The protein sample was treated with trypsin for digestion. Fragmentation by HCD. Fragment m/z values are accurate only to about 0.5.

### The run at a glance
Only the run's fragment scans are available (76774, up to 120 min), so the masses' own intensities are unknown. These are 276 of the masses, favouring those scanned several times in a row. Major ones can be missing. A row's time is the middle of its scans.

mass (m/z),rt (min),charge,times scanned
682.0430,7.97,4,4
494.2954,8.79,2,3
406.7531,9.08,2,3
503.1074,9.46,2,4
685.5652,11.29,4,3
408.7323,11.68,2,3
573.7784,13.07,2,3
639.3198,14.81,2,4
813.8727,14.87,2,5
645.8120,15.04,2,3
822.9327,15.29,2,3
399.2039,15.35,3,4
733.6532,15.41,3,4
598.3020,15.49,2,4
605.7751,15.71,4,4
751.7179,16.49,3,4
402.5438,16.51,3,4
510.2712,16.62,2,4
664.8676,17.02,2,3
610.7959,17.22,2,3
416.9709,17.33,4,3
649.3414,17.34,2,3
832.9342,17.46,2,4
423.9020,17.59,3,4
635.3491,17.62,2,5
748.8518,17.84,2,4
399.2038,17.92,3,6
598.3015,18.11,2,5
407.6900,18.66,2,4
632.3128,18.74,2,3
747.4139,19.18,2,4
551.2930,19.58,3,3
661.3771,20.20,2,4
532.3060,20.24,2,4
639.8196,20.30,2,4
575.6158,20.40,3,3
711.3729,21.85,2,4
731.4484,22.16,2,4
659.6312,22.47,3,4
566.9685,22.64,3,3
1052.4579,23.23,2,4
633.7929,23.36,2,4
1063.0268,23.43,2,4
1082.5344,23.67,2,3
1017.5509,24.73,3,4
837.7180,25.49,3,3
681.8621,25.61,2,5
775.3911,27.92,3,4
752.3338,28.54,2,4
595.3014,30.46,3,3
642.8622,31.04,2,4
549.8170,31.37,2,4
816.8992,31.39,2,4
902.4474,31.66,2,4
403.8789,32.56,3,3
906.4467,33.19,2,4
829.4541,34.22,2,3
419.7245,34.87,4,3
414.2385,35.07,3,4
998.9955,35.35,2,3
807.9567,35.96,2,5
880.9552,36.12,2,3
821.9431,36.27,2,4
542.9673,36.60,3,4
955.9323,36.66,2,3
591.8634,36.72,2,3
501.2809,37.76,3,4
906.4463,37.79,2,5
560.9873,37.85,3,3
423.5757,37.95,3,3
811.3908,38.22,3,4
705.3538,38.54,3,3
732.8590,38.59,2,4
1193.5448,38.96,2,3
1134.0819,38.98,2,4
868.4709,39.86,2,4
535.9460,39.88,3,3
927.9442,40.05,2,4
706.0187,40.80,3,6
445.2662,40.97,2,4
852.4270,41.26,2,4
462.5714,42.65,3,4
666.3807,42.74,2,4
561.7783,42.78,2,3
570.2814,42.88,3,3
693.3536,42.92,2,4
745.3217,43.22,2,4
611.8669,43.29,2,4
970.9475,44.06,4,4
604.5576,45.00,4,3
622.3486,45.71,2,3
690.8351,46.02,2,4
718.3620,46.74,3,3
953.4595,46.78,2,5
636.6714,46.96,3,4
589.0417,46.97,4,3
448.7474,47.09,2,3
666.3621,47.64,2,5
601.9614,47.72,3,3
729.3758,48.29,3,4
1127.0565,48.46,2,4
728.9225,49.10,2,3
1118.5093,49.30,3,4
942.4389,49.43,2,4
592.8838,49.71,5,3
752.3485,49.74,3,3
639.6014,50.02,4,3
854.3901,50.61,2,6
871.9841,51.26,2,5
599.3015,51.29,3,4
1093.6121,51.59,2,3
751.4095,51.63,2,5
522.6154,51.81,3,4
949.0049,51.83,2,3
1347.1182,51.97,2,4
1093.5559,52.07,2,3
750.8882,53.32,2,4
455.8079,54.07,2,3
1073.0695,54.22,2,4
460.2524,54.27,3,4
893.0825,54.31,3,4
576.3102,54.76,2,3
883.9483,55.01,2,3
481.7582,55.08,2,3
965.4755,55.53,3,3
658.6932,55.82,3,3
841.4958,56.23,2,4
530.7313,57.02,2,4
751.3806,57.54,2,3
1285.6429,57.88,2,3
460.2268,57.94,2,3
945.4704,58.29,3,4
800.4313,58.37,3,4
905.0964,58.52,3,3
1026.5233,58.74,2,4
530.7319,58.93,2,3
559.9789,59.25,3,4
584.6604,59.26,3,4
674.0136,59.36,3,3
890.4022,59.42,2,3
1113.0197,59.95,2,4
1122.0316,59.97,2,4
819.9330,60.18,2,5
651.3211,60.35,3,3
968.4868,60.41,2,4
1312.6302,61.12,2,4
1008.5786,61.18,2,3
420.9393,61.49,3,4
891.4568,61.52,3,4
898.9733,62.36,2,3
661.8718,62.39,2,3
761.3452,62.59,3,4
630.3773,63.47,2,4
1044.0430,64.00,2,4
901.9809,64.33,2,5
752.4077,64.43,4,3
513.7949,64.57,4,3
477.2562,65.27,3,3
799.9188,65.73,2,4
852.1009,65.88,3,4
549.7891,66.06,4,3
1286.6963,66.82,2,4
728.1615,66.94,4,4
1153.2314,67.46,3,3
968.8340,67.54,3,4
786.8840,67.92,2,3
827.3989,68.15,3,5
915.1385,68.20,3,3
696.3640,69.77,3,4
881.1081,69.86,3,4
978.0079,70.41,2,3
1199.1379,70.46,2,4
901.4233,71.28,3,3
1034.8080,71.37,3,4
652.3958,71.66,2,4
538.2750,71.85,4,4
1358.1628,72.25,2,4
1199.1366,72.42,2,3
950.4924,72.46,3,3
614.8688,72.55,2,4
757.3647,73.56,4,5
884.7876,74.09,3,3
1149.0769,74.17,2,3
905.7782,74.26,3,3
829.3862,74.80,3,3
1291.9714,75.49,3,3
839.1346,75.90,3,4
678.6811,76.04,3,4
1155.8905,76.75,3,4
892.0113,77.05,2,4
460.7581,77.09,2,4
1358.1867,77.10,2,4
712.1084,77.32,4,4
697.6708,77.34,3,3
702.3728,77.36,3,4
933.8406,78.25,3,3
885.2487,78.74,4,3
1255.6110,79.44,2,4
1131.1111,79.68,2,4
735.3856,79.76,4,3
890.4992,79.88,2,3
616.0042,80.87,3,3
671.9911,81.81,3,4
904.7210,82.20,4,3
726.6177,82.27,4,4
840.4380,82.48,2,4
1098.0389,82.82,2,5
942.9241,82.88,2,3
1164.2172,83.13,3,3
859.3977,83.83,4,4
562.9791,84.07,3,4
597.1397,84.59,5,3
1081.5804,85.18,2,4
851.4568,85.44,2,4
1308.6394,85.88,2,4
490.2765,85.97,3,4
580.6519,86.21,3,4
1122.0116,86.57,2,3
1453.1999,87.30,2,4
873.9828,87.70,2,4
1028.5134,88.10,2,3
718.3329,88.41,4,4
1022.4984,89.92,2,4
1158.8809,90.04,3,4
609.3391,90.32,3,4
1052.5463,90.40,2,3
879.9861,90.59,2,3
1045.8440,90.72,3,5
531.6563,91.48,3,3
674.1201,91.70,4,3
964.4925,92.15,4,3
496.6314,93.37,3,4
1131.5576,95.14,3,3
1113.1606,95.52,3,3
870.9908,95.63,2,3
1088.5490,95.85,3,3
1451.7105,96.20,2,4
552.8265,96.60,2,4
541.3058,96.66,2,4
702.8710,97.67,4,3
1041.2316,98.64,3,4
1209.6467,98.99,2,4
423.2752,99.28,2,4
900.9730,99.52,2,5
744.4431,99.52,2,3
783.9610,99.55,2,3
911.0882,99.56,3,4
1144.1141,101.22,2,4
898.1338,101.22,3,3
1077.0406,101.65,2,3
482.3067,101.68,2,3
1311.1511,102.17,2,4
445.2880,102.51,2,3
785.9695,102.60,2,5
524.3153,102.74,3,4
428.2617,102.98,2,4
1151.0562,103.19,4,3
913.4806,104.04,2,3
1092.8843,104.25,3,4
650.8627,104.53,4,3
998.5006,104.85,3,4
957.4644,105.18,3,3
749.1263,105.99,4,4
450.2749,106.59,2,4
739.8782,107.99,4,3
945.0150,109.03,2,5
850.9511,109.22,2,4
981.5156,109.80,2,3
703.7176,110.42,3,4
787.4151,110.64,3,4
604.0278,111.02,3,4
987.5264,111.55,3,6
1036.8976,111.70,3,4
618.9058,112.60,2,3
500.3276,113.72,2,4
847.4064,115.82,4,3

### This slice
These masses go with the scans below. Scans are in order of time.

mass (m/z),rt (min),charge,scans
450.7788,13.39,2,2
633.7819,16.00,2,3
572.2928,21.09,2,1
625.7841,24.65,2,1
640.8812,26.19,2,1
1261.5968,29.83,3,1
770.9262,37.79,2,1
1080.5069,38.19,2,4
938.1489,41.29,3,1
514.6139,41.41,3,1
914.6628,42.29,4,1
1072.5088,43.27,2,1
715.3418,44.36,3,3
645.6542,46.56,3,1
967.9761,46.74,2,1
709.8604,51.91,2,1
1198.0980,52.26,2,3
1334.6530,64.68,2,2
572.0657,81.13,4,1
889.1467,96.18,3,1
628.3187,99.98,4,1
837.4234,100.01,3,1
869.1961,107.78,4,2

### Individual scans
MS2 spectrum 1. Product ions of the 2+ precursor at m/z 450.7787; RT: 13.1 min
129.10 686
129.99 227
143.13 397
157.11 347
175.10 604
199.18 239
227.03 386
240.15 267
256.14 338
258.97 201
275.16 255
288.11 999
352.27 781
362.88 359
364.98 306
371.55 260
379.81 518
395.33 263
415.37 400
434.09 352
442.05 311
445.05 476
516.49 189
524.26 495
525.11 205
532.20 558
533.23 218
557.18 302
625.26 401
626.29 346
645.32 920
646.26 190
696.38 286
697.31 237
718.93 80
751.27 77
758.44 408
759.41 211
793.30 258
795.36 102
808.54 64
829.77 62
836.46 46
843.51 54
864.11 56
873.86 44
Fragment matches:
y2 +QK: 275.16
y4 +EK: 532.20
y5 +I: 645.32
y6 +L: 758.44
y6²⁺: 379.81
y7²⁺ +A: 415.37
b2 +AA: 143.13
b3 +L: 256.14
y1-H2O: 129.10
precursor-H2O²⁺: 442.05
y4 M+1: 533.23
y5 M+1: 646.26
y6 M+1: 759.41
Putative peptide: AALIEKQK, 95%

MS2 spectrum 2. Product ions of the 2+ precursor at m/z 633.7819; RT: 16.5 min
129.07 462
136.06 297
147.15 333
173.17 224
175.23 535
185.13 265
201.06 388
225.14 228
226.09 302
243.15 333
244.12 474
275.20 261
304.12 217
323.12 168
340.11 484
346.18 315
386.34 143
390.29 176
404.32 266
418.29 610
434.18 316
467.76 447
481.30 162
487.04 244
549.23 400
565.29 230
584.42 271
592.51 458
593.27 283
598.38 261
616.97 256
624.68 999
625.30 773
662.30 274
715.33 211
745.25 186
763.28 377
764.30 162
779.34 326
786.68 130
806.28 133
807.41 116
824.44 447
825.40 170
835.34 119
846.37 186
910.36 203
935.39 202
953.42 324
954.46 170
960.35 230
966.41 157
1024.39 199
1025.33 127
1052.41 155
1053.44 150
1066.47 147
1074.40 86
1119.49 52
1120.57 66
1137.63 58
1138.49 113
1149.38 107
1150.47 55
Fragment matches:
y1 +R: 175.23
y3 +QM: 434.18
y4 +D: 549.23
y5 +L: 662.30
y6 +T: 763.28
y7 +M[Oxidation]: 910.36
y8 +N: 1024.39
y9 +N: 1138.49
b2 +QN: 243.15
y9-H2O: 1120.57
b2-H2O: 225.14
b2-NH3: 226.09
b3-NH3: 340.11
b9-H2O: 1074.40
precursor-H2O²⁺: 624.68
y6 M+1: 764.30
y8 M+1: 1025.33
Putative peptide: QNNM[Oxidation]TLDQMR, 99%

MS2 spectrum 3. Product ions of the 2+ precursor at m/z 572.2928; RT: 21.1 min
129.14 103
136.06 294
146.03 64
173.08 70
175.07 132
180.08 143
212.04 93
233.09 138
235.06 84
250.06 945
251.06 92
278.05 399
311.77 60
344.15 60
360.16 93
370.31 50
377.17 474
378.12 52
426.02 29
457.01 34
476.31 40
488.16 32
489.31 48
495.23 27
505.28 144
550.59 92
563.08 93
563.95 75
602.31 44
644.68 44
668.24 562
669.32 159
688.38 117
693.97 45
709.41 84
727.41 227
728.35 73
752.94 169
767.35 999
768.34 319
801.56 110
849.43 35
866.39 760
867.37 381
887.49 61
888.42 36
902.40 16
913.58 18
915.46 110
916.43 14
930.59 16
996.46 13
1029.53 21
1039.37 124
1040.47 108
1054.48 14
Fragment matches:
y1 +R: 175.07
y4 +QTT: 505.28
y5 +Y: 668.24
y6 +V: 767.35
y7 +V: 866.39
y8 +Y: 1029.53
b2 +NY: 278.05
b4 +VV: 476.31
y4-NH3: 488.16
y7-NH3: 849.43
a2: 250.06
b3-NH3 or y3-NH3: 360.16
y3 or b3: 377.17
precursor-H2O²⁺: 563.08
imm. Y: 136.06
y5 M+1: 669.32
y6 M+1: 768.34
y7 M+1: 867.37
Putative peptide: NYVVYQTTR, 99%

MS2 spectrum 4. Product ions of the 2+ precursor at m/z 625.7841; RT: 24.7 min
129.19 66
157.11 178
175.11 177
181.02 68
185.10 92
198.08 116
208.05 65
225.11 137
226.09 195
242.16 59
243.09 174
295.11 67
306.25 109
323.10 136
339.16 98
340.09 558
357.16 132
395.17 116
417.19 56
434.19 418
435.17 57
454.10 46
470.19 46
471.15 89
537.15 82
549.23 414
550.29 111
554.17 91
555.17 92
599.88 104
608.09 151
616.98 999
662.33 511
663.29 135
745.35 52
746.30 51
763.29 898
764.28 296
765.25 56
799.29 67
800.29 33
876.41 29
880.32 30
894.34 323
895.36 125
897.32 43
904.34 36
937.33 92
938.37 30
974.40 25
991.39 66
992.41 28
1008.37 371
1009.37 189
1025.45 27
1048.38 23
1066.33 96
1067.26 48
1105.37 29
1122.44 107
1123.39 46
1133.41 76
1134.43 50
Relative to scan 2, this peptide measures about 16.00 Da lighter. Shared peaks include scan 2's b2, y1, y3, y4, y5 and y6. Shifted by that mass: scan 2's y7 to 894.34, y8 to 1008.37, y9 to 1122.44.
Fragment matches:
y1 +R: 175.11
y2 +M: 306.25
y3 +Q: 434.19
y4 +D: 549.23
y5 +L: 662.33
y6 +T: 763.29
y7 +M: 894.34
y8 +N: 1008.37
y9 +N: 1122.44
b2 +QN: 243.09
b3 +N: 357.16
y1-H2O: 157.11
y3-NH3: 417.19
y6-H2O: 745.35
y7-H2O: 876.41
y8-NH3: 991.39
y9-NH3: 1105.37
b2-H2O: 225.11
b2-NH3: 226.09
b3-H2O: 339.16
b3-NH3: 340.09
b4-H2O: 470.19
b4-NH3: 471.15
b7-H2O: 799.29
a9: 1048.38
precursor-H2O²⁺: 616.98
y3 M+1: 435.17
y4 M+1: 550.29
y5 M+1: 663.29
y6 M+1: 764.28
y7 M+1: 895.36
y8-NH3 M+1: 992.41
y8 M+1: 1009.37
y9 M+1: 1123.39
Putative peptide: QNNMTLDQMR, 99%

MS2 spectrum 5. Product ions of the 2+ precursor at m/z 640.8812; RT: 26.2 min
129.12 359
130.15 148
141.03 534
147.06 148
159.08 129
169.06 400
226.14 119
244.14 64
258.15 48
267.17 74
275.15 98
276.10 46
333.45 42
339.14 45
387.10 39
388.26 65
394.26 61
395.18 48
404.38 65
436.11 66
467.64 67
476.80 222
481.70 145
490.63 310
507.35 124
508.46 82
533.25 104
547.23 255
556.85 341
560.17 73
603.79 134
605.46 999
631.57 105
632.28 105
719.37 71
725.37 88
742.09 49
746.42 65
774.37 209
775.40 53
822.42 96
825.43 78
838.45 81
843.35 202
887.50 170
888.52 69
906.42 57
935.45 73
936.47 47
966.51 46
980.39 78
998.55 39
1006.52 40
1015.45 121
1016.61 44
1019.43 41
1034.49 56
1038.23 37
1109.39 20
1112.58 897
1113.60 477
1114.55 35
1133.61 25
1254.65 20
Fragment matches:
y1 +K: 147.06
y2 +K: 275.15
y3 +L: 388.26
y7: 774.37
y8 +I: 887.50
y9 +Q: 1015.45
y10 +P: 1112.58
y10²⁺: 556.85
y11²⁺ +P: 605.46
b2 +AP: 169.06
b4 +PQ: 394.26
b5 +I: 507.35
b10: 1006.52
y1-H2O: 129.12
y2-NH3: 258.15
y9-NH3: 998.55
a2: 141.03
y7 M+1: 775.40
y8 M+1: 888.52
y9 M+1: 1016.61
y10 M+1: 1113.60
Putative peptide: APPQISAEVLKK, 99%

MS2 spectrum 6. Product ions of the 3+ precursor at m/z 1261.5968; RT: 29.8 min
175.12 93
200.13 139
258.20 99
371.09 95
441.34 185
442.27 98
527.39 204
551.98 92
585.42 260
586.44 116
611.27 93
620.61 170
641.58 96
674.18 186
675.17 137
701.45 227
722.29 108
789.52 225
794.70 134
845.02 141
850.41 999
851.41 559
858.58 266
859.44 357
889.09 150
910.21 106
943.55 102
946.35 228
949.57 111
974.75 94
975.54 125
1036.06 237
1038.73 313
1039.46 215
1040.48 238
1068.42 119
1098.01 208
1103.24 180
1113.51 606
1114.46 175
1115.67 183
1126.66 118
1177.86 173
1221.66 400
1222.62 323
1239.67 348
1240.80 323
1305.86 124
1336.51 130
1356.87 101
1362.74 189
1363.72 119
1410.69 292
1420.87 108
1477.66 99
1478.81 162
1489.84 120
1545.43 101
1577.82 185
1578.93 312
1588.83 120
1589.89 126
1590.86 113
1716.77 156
Fragment matches:
y5: 585.42
y6 +H: 722.29
y11: 1221.66
y11²⁺: 611.27
y15: 1577.82
y15²⁺: 789.52
y17²⁺ +AQ: 889.09
y19²⁺ +GN: 974.75
b5: 527.39
b8 +FGQ: 859.44
b22²⁺: 1038.73
b23²⁺ +Q: 1103.24
y2-H2O: 258.20
y13-NH3: 1362.74
y22-H2O²⁺: 1115.67
b12-H2O: 1113.51
y5 M+1: 586.44
b12-H2O M+1: 1114.46
y11 M+1: 1222.62
y13-NH3 M+1: 1363.72
Putative peptide: NRNAAFGQSGGANSDSNSVGNAQPTSAPSVESHPVLEK as its M+1 isotope, 70%; else NRNAAFGQSGGANSDSNSVGN[Deamidated]AQPTSAPSVESHPVLEK, 10%

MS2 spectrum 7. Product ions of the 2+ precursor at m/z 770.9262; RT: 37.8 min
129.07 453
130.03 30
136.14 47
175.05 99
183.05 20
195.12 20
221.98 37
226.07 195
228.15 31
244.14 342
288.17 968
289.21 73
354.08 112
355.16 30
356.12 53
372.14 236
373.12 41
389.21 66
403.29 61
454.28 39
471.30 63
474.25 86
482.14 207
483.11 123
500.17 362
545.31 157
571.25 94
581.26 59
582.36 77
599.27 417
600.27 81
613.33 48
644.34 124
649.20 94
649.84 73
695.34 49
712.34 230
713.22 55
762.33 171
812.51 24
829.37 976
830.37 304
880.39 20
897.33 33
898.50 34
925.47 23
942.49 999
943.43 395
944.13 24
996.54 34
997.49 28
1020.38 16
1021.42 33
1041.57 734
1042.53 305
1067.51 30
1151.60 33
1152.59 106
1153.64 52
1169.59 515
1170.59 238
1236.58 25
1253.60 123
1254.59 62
Fragment matches:
y1 +R: 175.05
y2 +L: 288.17
y3 +D: 403.29
y4 +A: 474.25
y5 +A: 545.31
y6 +V: 644.34
y8 +GQ: 829.37
y9 +I: 942.49
y10 +V: 1041.57
y11 +Q: 1169.59
y12²⁺ +K: 649.20
b2 +GA: 129.07
b3 +D: 244.14
b4 +K: 372.14
b5 +Q: 500.17
b6 +V: 599.27
b7 +I: 712.34
b9 +GQ: 897.33
b10 +V: 996.54
b11 +A: 1067.51
b13 +AD: 1253.60
y9-NH3: 925.47
y11-H2O: 1151.60
y11-NH3: 1152.59
b3-H2O: 226.07
b4-H2O: 354.08
b5-H2O: 482.14
b6-H2O: 581.26
b6-NH3: 582.36
b7-NH3: 695.34
b9-NH3: 880.39
b13-NH3: 1236.58
a6: 571.25
b4 M+1: 373.12
b6 M+1: 600.27
b7 M+1: 713.22
y8 M+1: 830.37
y9 M+1: 943.43
y10 M+1: 1042.53
y11-NH3 M+1: 1153.64
y11 M+1: 1170.59
b13 M+1: 1254.59
Putative peptide: GADKQVIGQVAADLR, 99%

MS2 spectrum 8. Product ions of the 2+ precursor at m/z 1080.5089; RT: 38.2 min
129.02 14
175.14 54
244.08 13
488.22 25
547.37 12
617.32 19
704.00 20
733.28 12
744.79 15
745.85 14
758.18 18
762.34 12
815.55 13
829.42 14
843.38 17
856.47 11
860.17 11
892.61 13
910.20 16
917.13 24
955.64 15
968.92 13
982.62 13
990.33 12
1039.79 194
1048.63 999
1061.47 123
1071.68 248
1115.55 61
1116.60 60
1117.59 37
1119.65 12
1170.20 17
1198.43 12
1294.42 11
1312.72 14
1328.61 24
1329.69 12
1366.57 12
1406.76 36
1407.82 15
Fragment matches:
y1 +R: 175.14
y4 +LAE: 488.22
y5 +E: 617.32
y7 +PE: 843.38
precursor-H2O²⁺: 1071.68
Putative peptide: QM[Oxidation]LQEMGREPTPEELAER, 55%; else QMLQEM[Oxidation]GREPTPEELAER, 35%
Same sequence; the site is what is uncertain.

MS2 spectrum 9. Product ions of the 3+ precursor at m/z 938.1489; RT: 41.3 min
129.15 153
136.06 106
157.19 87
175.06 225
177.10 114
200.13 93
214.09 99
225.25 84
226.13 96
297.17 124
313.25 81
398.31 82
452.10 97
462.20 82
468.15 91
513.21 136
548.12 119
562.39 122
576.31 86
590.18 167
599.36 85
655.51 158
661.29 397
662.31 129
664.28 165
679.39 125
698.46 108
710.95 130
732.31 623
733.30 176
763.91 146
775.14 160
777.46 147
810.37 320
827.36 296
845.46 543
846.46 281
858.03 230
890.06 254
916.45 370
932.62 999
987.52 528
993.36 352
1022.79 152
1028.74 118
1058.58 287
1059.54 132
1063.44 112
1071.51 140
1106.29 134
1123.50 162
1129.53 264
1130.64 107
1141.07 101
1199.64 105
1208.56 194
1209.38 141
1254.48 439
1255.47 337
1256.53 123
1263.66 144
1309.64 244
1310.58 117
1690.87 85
Fragment matches:
y1 +R: 175.06
y6: 664.28
y10²⁺: 576.31
y11 +G: 1208.56
y12 +T: 1309.64
y12²⁺: 655.51
y16²⁺: 845.46
y19²⁺ +PQA: 993.36
y21²⁺ +GV: 1071.51
y24³⁺ +YEH: 858.03
b7: 827.36
b10 +PQA: 1123.50
b10²⁺: 562.39
b7-NH3: 810.37
a2: 214.09
imm. Y: 136.06
y11 M+1: 1209.38
y12 M+1: 1310.58
Putative peptide: QIYEHGVPQAPLAVTGETEKTGTMVR, 90%

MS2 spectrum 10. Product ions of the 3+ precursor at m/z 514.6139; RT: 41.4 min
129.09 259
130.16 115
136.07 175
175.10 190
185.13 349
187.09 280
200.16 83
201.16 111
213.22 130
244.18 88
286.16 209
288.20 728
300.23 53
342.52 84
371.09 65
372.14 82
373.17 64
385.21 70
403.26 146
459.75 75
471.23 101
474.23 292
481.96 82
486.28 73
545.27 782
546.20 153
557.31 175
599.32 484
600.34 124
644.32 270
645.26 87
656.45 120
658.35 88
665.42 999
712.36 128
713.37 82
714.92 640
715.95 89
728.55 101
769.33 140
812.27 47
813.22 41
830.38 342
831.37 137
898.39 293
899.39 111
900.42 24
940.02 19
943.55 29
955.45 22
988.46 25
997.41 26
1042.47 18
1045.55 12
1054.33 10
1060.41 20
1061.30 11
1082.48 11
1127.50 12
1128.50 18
Against scan 7, this peptide measures about 0.98 Da heavier. The peaks in common include scan 7's b6, b7, y1, y2, y3, y4, y5 and y6.
Fragment matches:
y1 +R: 175.10
y2 +L: 288.20
y3 +D: 403.26
y4 +A: 474.23
y5 +A: 545.27
y6 +V: 644.32
y8 +GQ[Deamidated]: 830.38
y9 +I: 943.55
y10 +V: 1042.47
b2 +GA: 129.09
b3 +D: 244.18
b4 +K: 372.14
b4²⁺: 187.09
b6 +QV: 599.32
b6²⁺: 300.23
b7 +I: 712.36
b8 +G: 769.33
b9 +Q[Deamidated]: 898.39
b10 +V: 997.41
y5 M+1: 546.20
b6 M+1: 600.34
y6 M+1: 645.26
y8 M+1: 831.37
b9 M+1: 899.39
Putative peptide: GADKQVIGQ[Deamidated]VAADLR, 99%

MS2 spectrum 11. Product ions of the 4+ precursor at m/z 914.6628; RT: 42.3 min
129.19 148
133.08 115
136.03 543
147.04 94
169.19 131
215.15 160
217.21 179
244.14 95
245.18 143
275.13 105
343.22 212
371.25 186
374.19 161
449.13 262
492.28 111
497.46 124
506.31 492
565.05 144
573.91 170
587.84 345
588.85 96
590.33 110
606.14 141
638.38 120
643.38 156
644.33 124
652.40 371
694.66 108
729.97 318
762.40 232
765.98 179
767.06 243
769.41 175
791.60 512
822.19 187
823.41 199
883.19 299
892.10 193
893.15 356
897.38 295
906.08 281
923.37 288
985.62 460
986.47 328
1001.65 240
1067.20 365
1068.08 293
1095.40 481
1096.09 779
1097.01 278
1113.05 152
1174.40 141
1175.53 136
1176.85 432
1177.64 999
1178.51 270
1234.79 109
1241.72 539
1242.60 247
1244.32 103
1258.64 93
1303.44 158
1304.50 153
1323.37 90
Fragment matches:
y1 +K: 147.04
y4²⁺ +GER: 245.18
y5 +T: 590.33
y8 +GEF: 923.37
y13²⁺: 791.60
y17²⁺: 985.62
y18²⁺ +Y: 1067.20
y19²⁺ +G: 1095.40
y20²⁺ +Y: 1176.85
y21²⁺ +E: 1241.72
y22²⁺ +Y: 1323.37
b5: 606.14
b6 +Y: 769.41
b7 +Q: 897.38
b7²⁺: 449.13
b8²⁺ +N: 506.31
b9 +Y: 1174.40
b9²⁺: 587.84
b10 +E: 1303.44
b10²⁺: 652.40
b12²⁺ +YG: 762.40
b20²⁺: 1244.32
y1-H2O: 129.19
imm. Y: 136.03
b10 M+1: 1304.50
Putative peptide: HTHDDYQNYEYGYSVSDRQQFVGEFTGERK, 99%

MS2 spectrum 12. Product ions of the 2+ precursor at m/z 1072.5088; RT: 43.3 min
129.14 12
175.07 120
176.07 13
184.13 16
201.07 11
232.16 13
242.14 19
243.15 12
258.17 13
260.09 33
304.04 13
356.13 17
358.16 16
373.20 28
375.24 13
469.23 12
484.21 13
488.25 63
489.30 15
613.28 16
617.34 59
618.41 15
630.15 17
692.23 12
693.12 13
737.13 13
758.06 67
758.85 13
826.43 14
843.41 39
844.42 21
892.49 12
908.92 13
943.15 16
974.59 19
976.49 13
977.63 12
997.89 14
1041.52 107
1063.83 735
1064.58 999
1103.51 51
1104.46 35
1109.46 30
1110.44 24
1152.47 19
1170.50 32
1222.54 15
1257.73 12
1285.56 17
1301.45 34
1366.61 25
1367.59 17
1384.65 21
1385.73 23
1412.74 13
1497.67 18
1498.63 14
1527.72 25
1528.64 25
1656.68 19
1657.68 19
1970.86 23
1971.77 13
Fragment matches:
y1 +R: 175.07
y3 +AE: 375.24
y4 +L: 488.25
y5 +E: 617.34
y7 +PE: 843.41
y9 +PT: 1041.52
y10 +E: 1170.50
y13²⁺ +MGR: 758.06
b2 +QM: 260.09
b3 +L: 373.20
b9: 1103.51
b11 +PT: 1301.45
b13 +PE: 1527.72
y12-NH3: 1366.61
b5-NH3: 613.28
precursor-H2O²⁺: 1063.83
y4 M+1: 489.30
y5 M+1: 618.41
y7 M+1: 844.42
b9 M+1: 1104.46
y12-NH3 M+1: 1367.59
b13 M+1: 1528.64
Putative peptide: QMLQEMGREPTPEELAER, 99%

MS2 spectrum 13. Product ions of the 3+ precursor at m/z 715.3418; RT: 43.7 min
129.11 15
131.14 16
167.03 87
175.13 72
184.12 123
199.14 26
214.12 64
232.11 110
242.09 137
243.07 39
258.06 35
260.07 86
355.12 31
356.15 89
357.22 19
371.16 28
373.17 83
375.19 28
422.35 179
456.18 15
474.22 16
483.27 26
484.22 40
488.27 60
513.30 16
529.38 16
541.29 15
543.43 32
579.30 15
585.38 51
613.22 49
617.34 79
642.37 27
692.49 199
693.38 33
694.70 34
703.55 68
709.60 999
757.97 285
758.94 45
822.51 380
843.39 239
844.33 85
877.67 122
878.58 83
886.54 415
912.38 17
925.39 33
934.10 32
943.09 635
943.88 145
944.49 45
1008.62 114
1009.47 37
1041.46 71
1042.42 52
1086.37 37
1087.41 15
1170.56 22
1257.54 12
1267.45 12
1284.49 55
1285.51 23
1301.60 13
The same neutral mass as scan 12, in a different charge state and at about the same time. Shared peaks include scan 12's y1, y3, y4, y5, y7, y9, y10 and y13²⁺.
Fragment matches:
y1 +R: 175.13
y3 +AE: 375.19
y4 +L: 488.27
y5 +E: 617.34
y7 +PE: 843.39
y7²⁺: 422.35
y8 +T: 944.49
y9 +P: 1041.46
y10 +E: 1170.56
y12²⁺ +GR: 692.49
y13²⁺ +M: 757.97
y14²⁺ +E: 822.51
y15²⁺ +Q: 886.54
y16²⁺ +L: 943.09
y17²⁺ +M: 1008.62
b2 +QM: 260.07
b3 +L: 373.17
b11: 1301.60
y15-H2O²⁺: 877.67
y16-H2O²⁺: 934.10
b2-H2O: 242.09
b3-H2O: 355.12
b3-NH3: 356.15
b4-H2O: 483.27
b4-NH3: 484.22
b5-NH3: 613.22
b11-H2O²⁺: 642.37
a2: 232.11
precursor-H2O³⁺: 709.60
b3-NH3 M+1: 357.22
y7 M+1: 844.33
y9 M+1: 1042.42
Putative peptide: QMLQEMGREPTPEELAER, 99%

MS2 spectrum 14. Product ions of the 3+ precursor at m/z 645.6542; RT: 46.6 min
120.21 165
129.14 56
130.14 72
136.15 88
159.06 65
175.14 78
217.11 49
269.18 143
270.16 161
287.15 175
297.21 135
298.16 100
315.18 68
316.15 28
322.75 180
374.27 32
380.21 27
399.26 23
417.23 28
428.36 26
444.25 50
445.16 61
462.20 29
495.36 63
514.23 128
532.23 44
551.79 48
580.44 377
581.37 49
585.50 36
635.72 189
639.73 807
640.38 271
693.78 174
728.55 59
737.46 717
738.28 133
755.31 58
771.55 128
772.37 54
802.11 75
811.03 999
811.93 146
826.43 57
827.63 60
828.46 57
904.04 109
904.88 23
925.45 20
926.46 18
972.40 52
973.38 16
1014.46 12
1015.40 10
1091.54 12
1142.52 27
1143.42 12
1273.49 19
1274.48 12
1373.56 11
Fragment matches:
y1 +R: 175.14
y3 +QA: 374.27
y5²⁺ +NR: 322.75
y6²⁺ +D: 380.21
y8²⁺ +TE: 495.36
y9²⁺ +I: 551.79
y10²⁺ +G: 580.44
y12²⁺ +VQ: 693.78
y13²⁺ +S: 737.46
y14²⁺ +F: 811.03
y15²⁺ +W: 904.04
b2 +QW: 315.18
b3 +F: 462.20
y8-NH3: 972.40
y10-NH3: 1142.52
y13-H2O²⁺: 728.55
y14-H2O²⁺: 802.11
b2-H2O: 297.21
b3-H2O: 444.25
b4-NH3: 532.23
a2: 287.15
y11-H2O²⁺ or y11-NH3²⁺: 635.72
precursor-H2O³⁺: 639.73
imm. F: 120.21
imm. W: 159.06
y8-NH3 M+1: 973.38
y10-NH3 M+1: 1143.42
Putative peptide: QWFSVQGITEDNRQAR, 99%

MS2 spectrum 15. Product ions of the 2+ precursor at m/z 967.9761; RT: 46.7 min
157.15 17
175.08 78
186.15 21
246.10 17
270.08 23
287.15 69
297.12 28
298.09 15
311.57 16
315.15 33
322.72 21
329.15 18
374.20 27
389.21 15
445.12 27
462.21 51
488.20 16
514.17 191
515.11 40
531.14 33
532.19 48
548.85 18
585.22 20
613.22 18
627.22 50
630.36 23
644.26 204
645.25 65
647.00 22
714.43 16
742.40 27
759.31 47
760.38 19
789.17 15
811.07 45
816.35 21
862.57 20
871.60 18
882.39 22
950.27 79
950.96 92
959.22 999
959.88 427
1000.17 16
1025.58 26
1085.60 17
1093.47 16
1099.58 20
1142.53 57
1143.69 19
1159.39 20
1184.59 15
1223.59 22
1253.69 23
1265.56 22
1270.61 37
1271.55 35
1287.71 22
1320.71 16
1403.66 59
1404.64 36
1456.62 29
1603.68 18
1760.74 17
The same neutral mass as scan 14, at another charge and at about the same time. Recurring here: scan 14's b2, b3, y1, y3 and y14²⁺.
Fragment matches:
y1 +R: 175.08
y2 +A: 246.10
y3 +Q: 374.20
y5 +NR: 644.26
y11: 1287.71
y14²⁺ +FSV: 811.07
b2 +QW: 315.15
b3 +F: 462.21
y5-NH3: 627.22
y6-NH3: 742.40
y10-NH3: 1142.53
y11-NH3: 1270.61
y13-NH3: 1456.62
b2-H2O: 297.12
b3-NH3: 445.12
b4-H2O: 531.14
b4-NH3: 532.19
b5-H2O: 630.36
b7-NH3: 816.35
a2: 287.15
precursor-H2O²⁺: 959.22
precursor-NH3²⁺: 959.88
y5 M+1: 645.25
y10-NH3 M+1: 1143.69
y11-NH3 M+1: 1271.55
Putative peptide: QWFSVQGITEDNRQAR, 99%

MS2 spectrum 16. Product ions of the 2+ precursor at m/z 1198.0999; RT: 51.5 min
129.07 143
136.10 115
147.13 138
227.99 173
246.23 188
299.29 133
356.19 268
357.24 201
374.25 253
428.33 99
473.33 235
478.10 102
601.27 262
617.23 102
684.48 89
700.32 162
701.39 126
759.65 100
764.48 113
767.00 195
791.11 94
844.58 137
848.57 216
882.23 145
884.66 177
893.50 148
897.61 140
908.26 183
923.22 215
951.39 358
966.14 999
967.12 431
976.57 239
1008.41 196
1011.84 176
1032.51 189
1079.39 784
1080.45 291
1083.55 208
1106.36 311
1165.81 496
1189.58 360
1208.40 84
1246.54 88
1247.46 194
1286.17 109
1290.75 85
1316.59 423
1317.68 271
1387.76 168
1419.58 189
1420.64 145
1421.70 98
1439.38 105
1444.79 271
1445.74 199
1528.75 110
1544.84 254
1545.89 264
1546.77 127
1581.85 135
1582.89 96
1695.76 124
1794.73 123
Fragment matches:
y1 +K: 147.13
y2 +V: 246.23
y3 +Q: 374.25
y4 +V: 473.33
y5 +Q: 601.27
y6 +V: 700.32
y8 +LY: 976.57
y12: 1316.59
y13 +A: 1387.76
y14 +G: 1444.79
y15 +H: 1581.85
y17²⁺ +GE: 884.66
y22²⁺: 1106.36
b5: 428.33
b10: 951.39
b11 +G: 1008.41
b12 +A: 1079.39
b14 +PA: 1247.46
b16 +GD: 1419.58
b17²⁺ +L: 767.00
b18 +Y: 1695.76
b18²⁺: 848.57
b19 +V: 1794.73
y1-H2O: 129.07
y3-H2O: 356.19
imm. Y: 136.10
b12 M+1: 1080.45
y12 M+1: 1317.68
b16 M+1: 1420.64
y14 M+1: 1445.74
y15 M+1: 1582.89
Putative peptide: LAGEGEAGEHGAPAGDLYVQVQVK, 99%

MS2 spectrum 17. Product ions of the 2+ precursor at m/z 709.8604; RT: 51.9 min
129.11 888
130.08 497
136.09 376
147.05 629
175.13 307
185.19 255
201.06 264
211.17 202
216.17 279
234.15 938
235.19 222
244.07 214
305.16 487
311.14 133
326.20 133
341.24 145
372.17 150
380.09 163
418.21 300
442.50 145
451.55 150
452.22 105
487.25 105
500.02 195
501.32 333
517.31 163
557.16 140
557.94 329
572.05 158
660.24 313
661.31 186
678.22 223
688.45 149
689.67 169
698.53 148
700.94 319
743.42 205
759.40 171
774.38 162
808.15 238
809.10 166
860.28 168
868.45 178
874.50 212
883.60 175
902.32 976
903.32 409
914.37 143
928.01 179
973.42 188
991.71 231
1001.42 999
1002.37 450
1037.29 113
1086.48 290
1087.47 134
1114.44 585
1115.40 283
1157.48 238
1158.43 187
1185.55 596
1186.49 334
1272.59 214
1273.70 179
Fragment matches:
y1 +K: 147.05
y6: 660.24
b3 +KLV: 341.24
b5 +ES: 557.16
b7 +DS: 759.40
b8 +D: 874.50
b9 +V: 973.42
b12 +NAN: 1272.59
y1-H2O: 129.11
y2-NH3: 244.07
b4-H2O: 452.22
precursor-H2O²⁺: 700.94
b12 M+1: 1273.70
Putative peptide: KLVESDSDVNANK, 99%

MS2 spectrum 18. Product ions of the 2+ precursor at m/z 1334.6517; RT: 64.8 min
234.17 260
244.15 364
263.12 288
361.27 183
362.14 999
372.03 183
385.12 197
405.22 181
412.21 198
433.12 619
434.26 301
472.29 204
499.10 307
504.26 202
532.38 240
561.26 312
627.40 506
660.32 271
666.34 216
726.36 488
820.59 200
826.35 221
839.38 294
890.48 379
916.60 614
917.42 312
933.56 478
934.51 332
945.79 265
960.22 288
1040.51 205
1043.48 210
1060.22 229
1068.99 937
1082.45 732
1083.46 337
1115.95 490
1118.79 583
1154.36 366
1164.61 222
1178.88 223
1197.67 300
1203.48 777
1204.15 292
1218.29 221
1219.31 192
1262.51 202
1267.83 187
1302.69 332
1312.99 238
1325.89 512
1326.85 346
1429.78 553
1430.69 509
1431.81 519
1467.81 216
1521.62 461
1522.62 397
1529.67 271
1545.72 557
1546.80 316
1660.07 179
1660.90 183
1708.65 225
Fragment matches:
y2 +PK: 244.15
y4 +RV: 499.10
y5 +Q: 627.40
y6 +V: 726.36
y7 +L: 839.38
y9 +EN: 1082.45
y10 +D: 1197.67
y13 +GQY: 1545.72
y14 +Y: 1708.65
y15²⁺ +A: 890.48
y18²⁺ +AND: 1040.51
y19²⁺ +G: 1068.99
y20²⁺ +V: 1118.79
y22²⁺ +VA: 1203.48
b2 +FD: 263.12
b3 +V: 362.14
b4 +A: 433.12
b5 +V: 532.38
b7 +GA: 660.32
a4: 405.22
a5: 504.26
a6: 561.26
precursor-H2O²⁺: 1325.89
y9 M+1: 1083.46
y13 M+1: 1546.80
Putative peptide: FDVAVGANDAYGQYDENLVQRVPK, 99%

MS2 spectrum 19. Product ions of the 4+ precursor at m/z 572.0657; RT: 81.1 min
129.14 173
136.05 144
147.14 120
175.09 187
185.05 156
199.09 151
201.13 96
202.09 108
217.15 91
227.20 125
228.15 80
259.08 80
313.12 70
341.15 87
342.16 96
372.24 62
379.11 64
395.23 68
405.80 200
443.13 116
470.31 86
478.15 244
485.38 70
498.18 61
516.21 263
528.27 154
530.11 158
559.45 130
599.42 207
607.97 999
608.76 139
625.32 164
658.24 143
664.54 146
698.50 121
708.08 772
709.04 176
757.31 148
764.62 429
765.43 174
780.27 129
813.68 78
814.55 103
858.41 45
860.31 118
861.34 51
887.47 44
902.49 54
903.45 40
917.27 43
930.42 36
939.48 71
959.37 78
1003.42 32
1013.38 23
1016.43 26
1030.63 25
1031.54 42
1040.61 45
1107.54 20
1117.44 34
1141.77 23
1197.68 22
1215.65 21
Fragment matches:
y1 +R: 175.09
y9: 1117.44
y9²⁺: 559.45
y10²⁺ +P: 607.97
y10³⁺: 405.80
y11²⁺ +L: 664.54
y12²⁺ +S: 708.08
y13²⁺ +I: 764.62
y18²⁺: 1013.38
b2 +NS: 202.09
b3 +G: 259.08
b4 +L: 372.24
b5 +A: 443.13
b6 +S: 530.11
b7 +Q: 658.24
b8 +V: 757.31
y2-H2O: 313.12
y8-NH3: 1003.42
b2-NH3: 185.05
b10-H2O: 939.48
b10-H2O²⁺: 470.31
Putative peptide: NSGLASQVISLPPFQVDLSRR as its M+1 isotope, 75%; else NSGLASQVISIPPFQVDLSRR as its M+1 isotope, 20%
Leucine and isoleucine cannot be told apart here.

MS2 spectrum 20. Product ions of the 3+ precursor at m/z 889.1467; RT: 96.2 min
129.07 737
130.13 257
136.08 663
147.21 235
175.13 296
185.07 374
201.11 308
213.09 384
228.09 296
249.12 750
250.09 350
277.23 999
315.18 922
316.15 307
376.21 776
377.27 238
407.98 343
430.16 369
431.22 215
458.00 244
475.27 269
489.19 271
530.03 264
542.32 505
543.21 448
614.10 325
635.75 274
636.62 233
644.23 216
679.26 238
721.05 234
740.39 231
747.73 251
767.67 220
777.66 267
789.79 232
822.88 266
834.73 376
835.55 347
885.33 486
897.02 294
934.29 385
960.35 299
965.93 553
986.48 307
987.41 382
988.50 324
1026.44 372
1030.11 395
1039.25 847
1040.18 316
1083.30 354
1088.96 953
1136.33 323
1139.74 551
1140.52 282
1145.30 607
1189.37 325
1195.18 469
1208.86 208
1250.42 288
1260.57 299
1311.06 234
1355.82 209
Fragment matches:
y1 +K: 147.21
y3 +PA: 315.18
y4 +D: 430.16
y8: 885.33
y9 +T: 986.48
y12²⁺ +LQ[Deamidated]Q: 679.26
y17²⁺: 965.93
y19²⁺ +VF: 1088.96
y21²⁺ +VL: 1195.18
b2 +LY: 277.23
b3 +V: 376.21
b4 +L: 489.19
b22²⁺: 1260.57
y1-H2O: 129.07
a2: 249.12
imm. Y: 136.08
b3 M+1: 377.27
Putative peptide: LYVLVFTTEKDLQ[Deamidated]QTTQLLDPAK, 45%; else LYVLVFTTEKDLQQ[Deamidated]TTQLLDPAK, 40%
Same sequence; the site is what is uncertain.

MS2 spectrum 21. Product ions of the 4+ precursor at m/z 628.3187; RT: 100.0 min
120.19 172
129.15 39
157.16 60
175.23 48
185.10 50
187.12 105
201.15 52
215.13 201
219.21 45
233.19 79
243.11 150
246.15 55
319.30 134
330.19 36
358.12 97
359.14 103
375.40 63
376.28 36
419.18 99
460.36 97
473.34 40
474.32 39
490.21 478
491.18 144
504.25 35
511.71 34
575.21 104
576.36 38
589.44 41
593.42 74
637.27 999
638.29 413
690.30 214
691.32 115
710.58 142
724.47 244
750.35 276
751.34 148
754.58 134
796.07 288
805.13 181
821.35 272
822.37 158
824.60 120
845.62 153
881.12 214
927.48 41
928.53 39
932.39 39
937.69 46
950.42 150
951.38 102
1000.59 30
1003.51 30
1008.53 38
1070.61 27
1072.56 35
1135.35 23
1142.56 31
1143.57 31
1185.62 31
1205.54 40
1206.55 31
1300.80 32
Fragment matches:
y3 +RED: 419.18
y4 +A: 490.21
y5 +F: 637.27
y5²⁺: 319.30
y6 +L: 750.35
y7 +A: 821.35
y8 +E: 950.42
b2 +IE: 243.11
b3 +D: 358.12
b9: 1070.61
b10 +D: 1185.62
b10²⁺: 593.42
b14²⁺: 845.62
b15²⁺ +A: 881.12
b16²⁺ +L: 937.69
y8-H2O: 932.39
a2: 215.13
a3: 330.19
b6 or b12²⁺: 724.47
imm. F: 120.19
y4 M+1: 491.18
y5 M+1: 638.29
y6 M+1: 751.34
y7 M+1: 822.37
y8 M+1: 951.38
Putative peptide: IEDLRPFKADDFIEALFARED, 99%

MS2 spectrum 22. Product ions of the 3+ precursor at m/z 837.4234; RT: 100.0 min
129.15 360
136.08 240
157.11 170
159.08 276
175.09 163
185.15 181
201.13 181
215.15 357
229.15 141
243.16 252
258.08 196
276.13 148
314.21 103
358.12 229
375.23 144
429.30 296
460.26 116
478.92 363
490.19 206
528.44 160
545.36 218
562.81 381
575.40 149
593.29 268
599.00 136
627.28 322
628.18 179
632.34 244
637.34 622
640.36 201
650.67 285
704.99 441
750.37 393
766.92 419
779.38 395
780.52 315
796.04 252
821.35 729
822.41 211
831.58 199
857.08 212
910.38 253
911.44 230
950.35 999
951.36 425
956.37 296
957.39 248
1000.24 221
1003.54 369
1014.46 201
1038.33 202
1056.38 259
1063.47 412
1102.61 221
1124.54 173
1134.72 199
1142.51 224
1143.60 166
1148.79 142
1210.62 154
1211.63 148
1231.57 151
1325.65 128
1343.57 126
The same neutral mass as scan 21, at another charge and at about the same time. Shared peaks include scan 21's b2, b3, b10²⁺, y4, y5, y6, y7 and y8.
Fragment matches:
y4: 490.19
y5 +F: 637.34
y6 +L: 750.37
y7 +A: 821.35
y8 +E: 950.35
y9 +I: 1063.47
y10 +F: 1210.62
y11 +D: 1325.65
y19²⁺: 1134.72
b2 +IE: 243.16
b3 +D: 358.12
b5 +LR: 627.28
b5²⁺: 314.21
b10²⁺: 593.29
b11²⁺ +D: 650.67
b19²⁺: 1124.54
a2: 215.15
precursor-H2O³⁺: 831.58
y7 M+1: 822.41
y8 M+1: 951.36
y10 M+1: 1211.63
Putative peptide: IEDLRPFKADDFIEALFARED, 99%

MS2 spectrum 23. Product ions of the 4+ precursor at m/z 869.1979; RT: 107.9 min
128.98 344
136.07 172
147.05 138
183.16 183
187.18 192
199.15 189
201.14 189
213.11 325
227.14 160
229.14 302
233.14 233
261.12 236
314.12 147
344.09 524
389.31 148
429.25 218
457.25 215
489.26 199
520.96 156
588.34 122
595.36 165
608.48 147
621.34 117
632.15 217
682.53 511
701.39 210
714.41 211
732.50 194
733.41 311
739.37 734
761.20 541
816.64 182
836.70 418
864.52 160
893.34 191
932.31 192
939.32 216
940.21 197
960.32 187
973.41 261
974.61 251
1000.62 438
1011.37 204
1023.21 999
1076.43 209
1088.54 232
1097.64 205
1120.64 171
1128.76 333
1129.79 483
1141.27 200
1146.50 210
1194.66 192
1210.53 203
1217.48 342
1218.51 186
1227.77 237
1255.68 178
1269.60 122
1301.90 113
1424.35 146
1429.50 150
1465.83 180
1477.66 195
Fragment matches:
y1 +K: 147.05
y3 +LE: 389.31
y5 +AK: 588.34
y6 +L: 701.39
y7 +D: 816.64
y9 +AL: 1000.62
y11 +NI: 1227.77
y13²⁺ +TV: 714.41
y15²⁺ +DE: 836.70
y18²⁺ +PYL: 1023.21
b2 +LD: 229.14
b3 +D: 344.09
b4 +L: 457.25
b9: 1088.54
b10 +E: 1217.48
a2: 201.14
a4: 429.25
b6 or y18³⁺: 682.53
imm. Y: 136.07
b10 M+1: 1218.51
Putative peptide: LDDLPKDYQEPDPYLDETVNIALDLAKLEK, 99%

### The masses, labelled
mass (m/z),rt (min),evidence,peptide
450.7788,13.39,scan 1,AALIEKQK
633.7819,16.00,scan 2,QNNM[Oxidation]TLDQMR
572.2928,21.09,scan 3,NYVVYQTTR
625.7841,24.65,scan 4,QNNMTLDQMR
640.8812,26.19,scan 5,APPQISAEVLKK
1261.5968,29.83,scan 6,NRNAAFGQSGGANSDSNSVGNAQPTSAPSVESHPVLEK as its M+1 isotope (uncertain)
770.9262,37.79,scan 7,GADKQVIGQVAADLR
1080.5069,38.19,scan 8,QM[Oxidation]LQEMGREPTPEELAER (site uncertain)
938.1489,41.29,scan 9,QIYEHGVPQAPLAVTGETEKTGTMVR
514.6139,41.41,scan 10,GADKQVIGQ[Deamidated]VAADLR
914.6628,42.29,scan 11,HTHDDYQNYEYGYSVSDRQQFVGEFTGERK
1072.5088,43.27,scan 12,QMLQEMGREPTPEELAER
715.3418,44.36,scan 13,QMLQEMGREPTPEELAER
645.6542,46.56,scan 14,QWFSVQGITEDNRQAR
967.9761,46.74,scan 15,QWFSVQGITEDNRQAR
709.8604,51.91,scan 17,KLVESDSDVNANK
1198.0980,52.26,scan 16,LAGEGEAGEHGAPAGDLYVQVQVK
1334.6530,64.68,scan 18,FDVAVGANDAYGQYDENLVQRVPK
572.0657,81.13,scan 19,NSGLASQVISLPPFQVDLSRR as its M+1 isotope (I or L uncertain)
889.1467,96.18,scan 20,LYVLVFTTEKDLQ[Deamidated]QTTQLLDPAK (site uncertain)
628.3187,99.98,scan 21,IEDLRPFKADDFIEALFARED
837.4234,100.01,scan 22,IEDLRPFKADDFIEALFARED
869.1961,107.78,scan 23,LDDLPKDYQEPDPYLDETVNIALDLAKLEK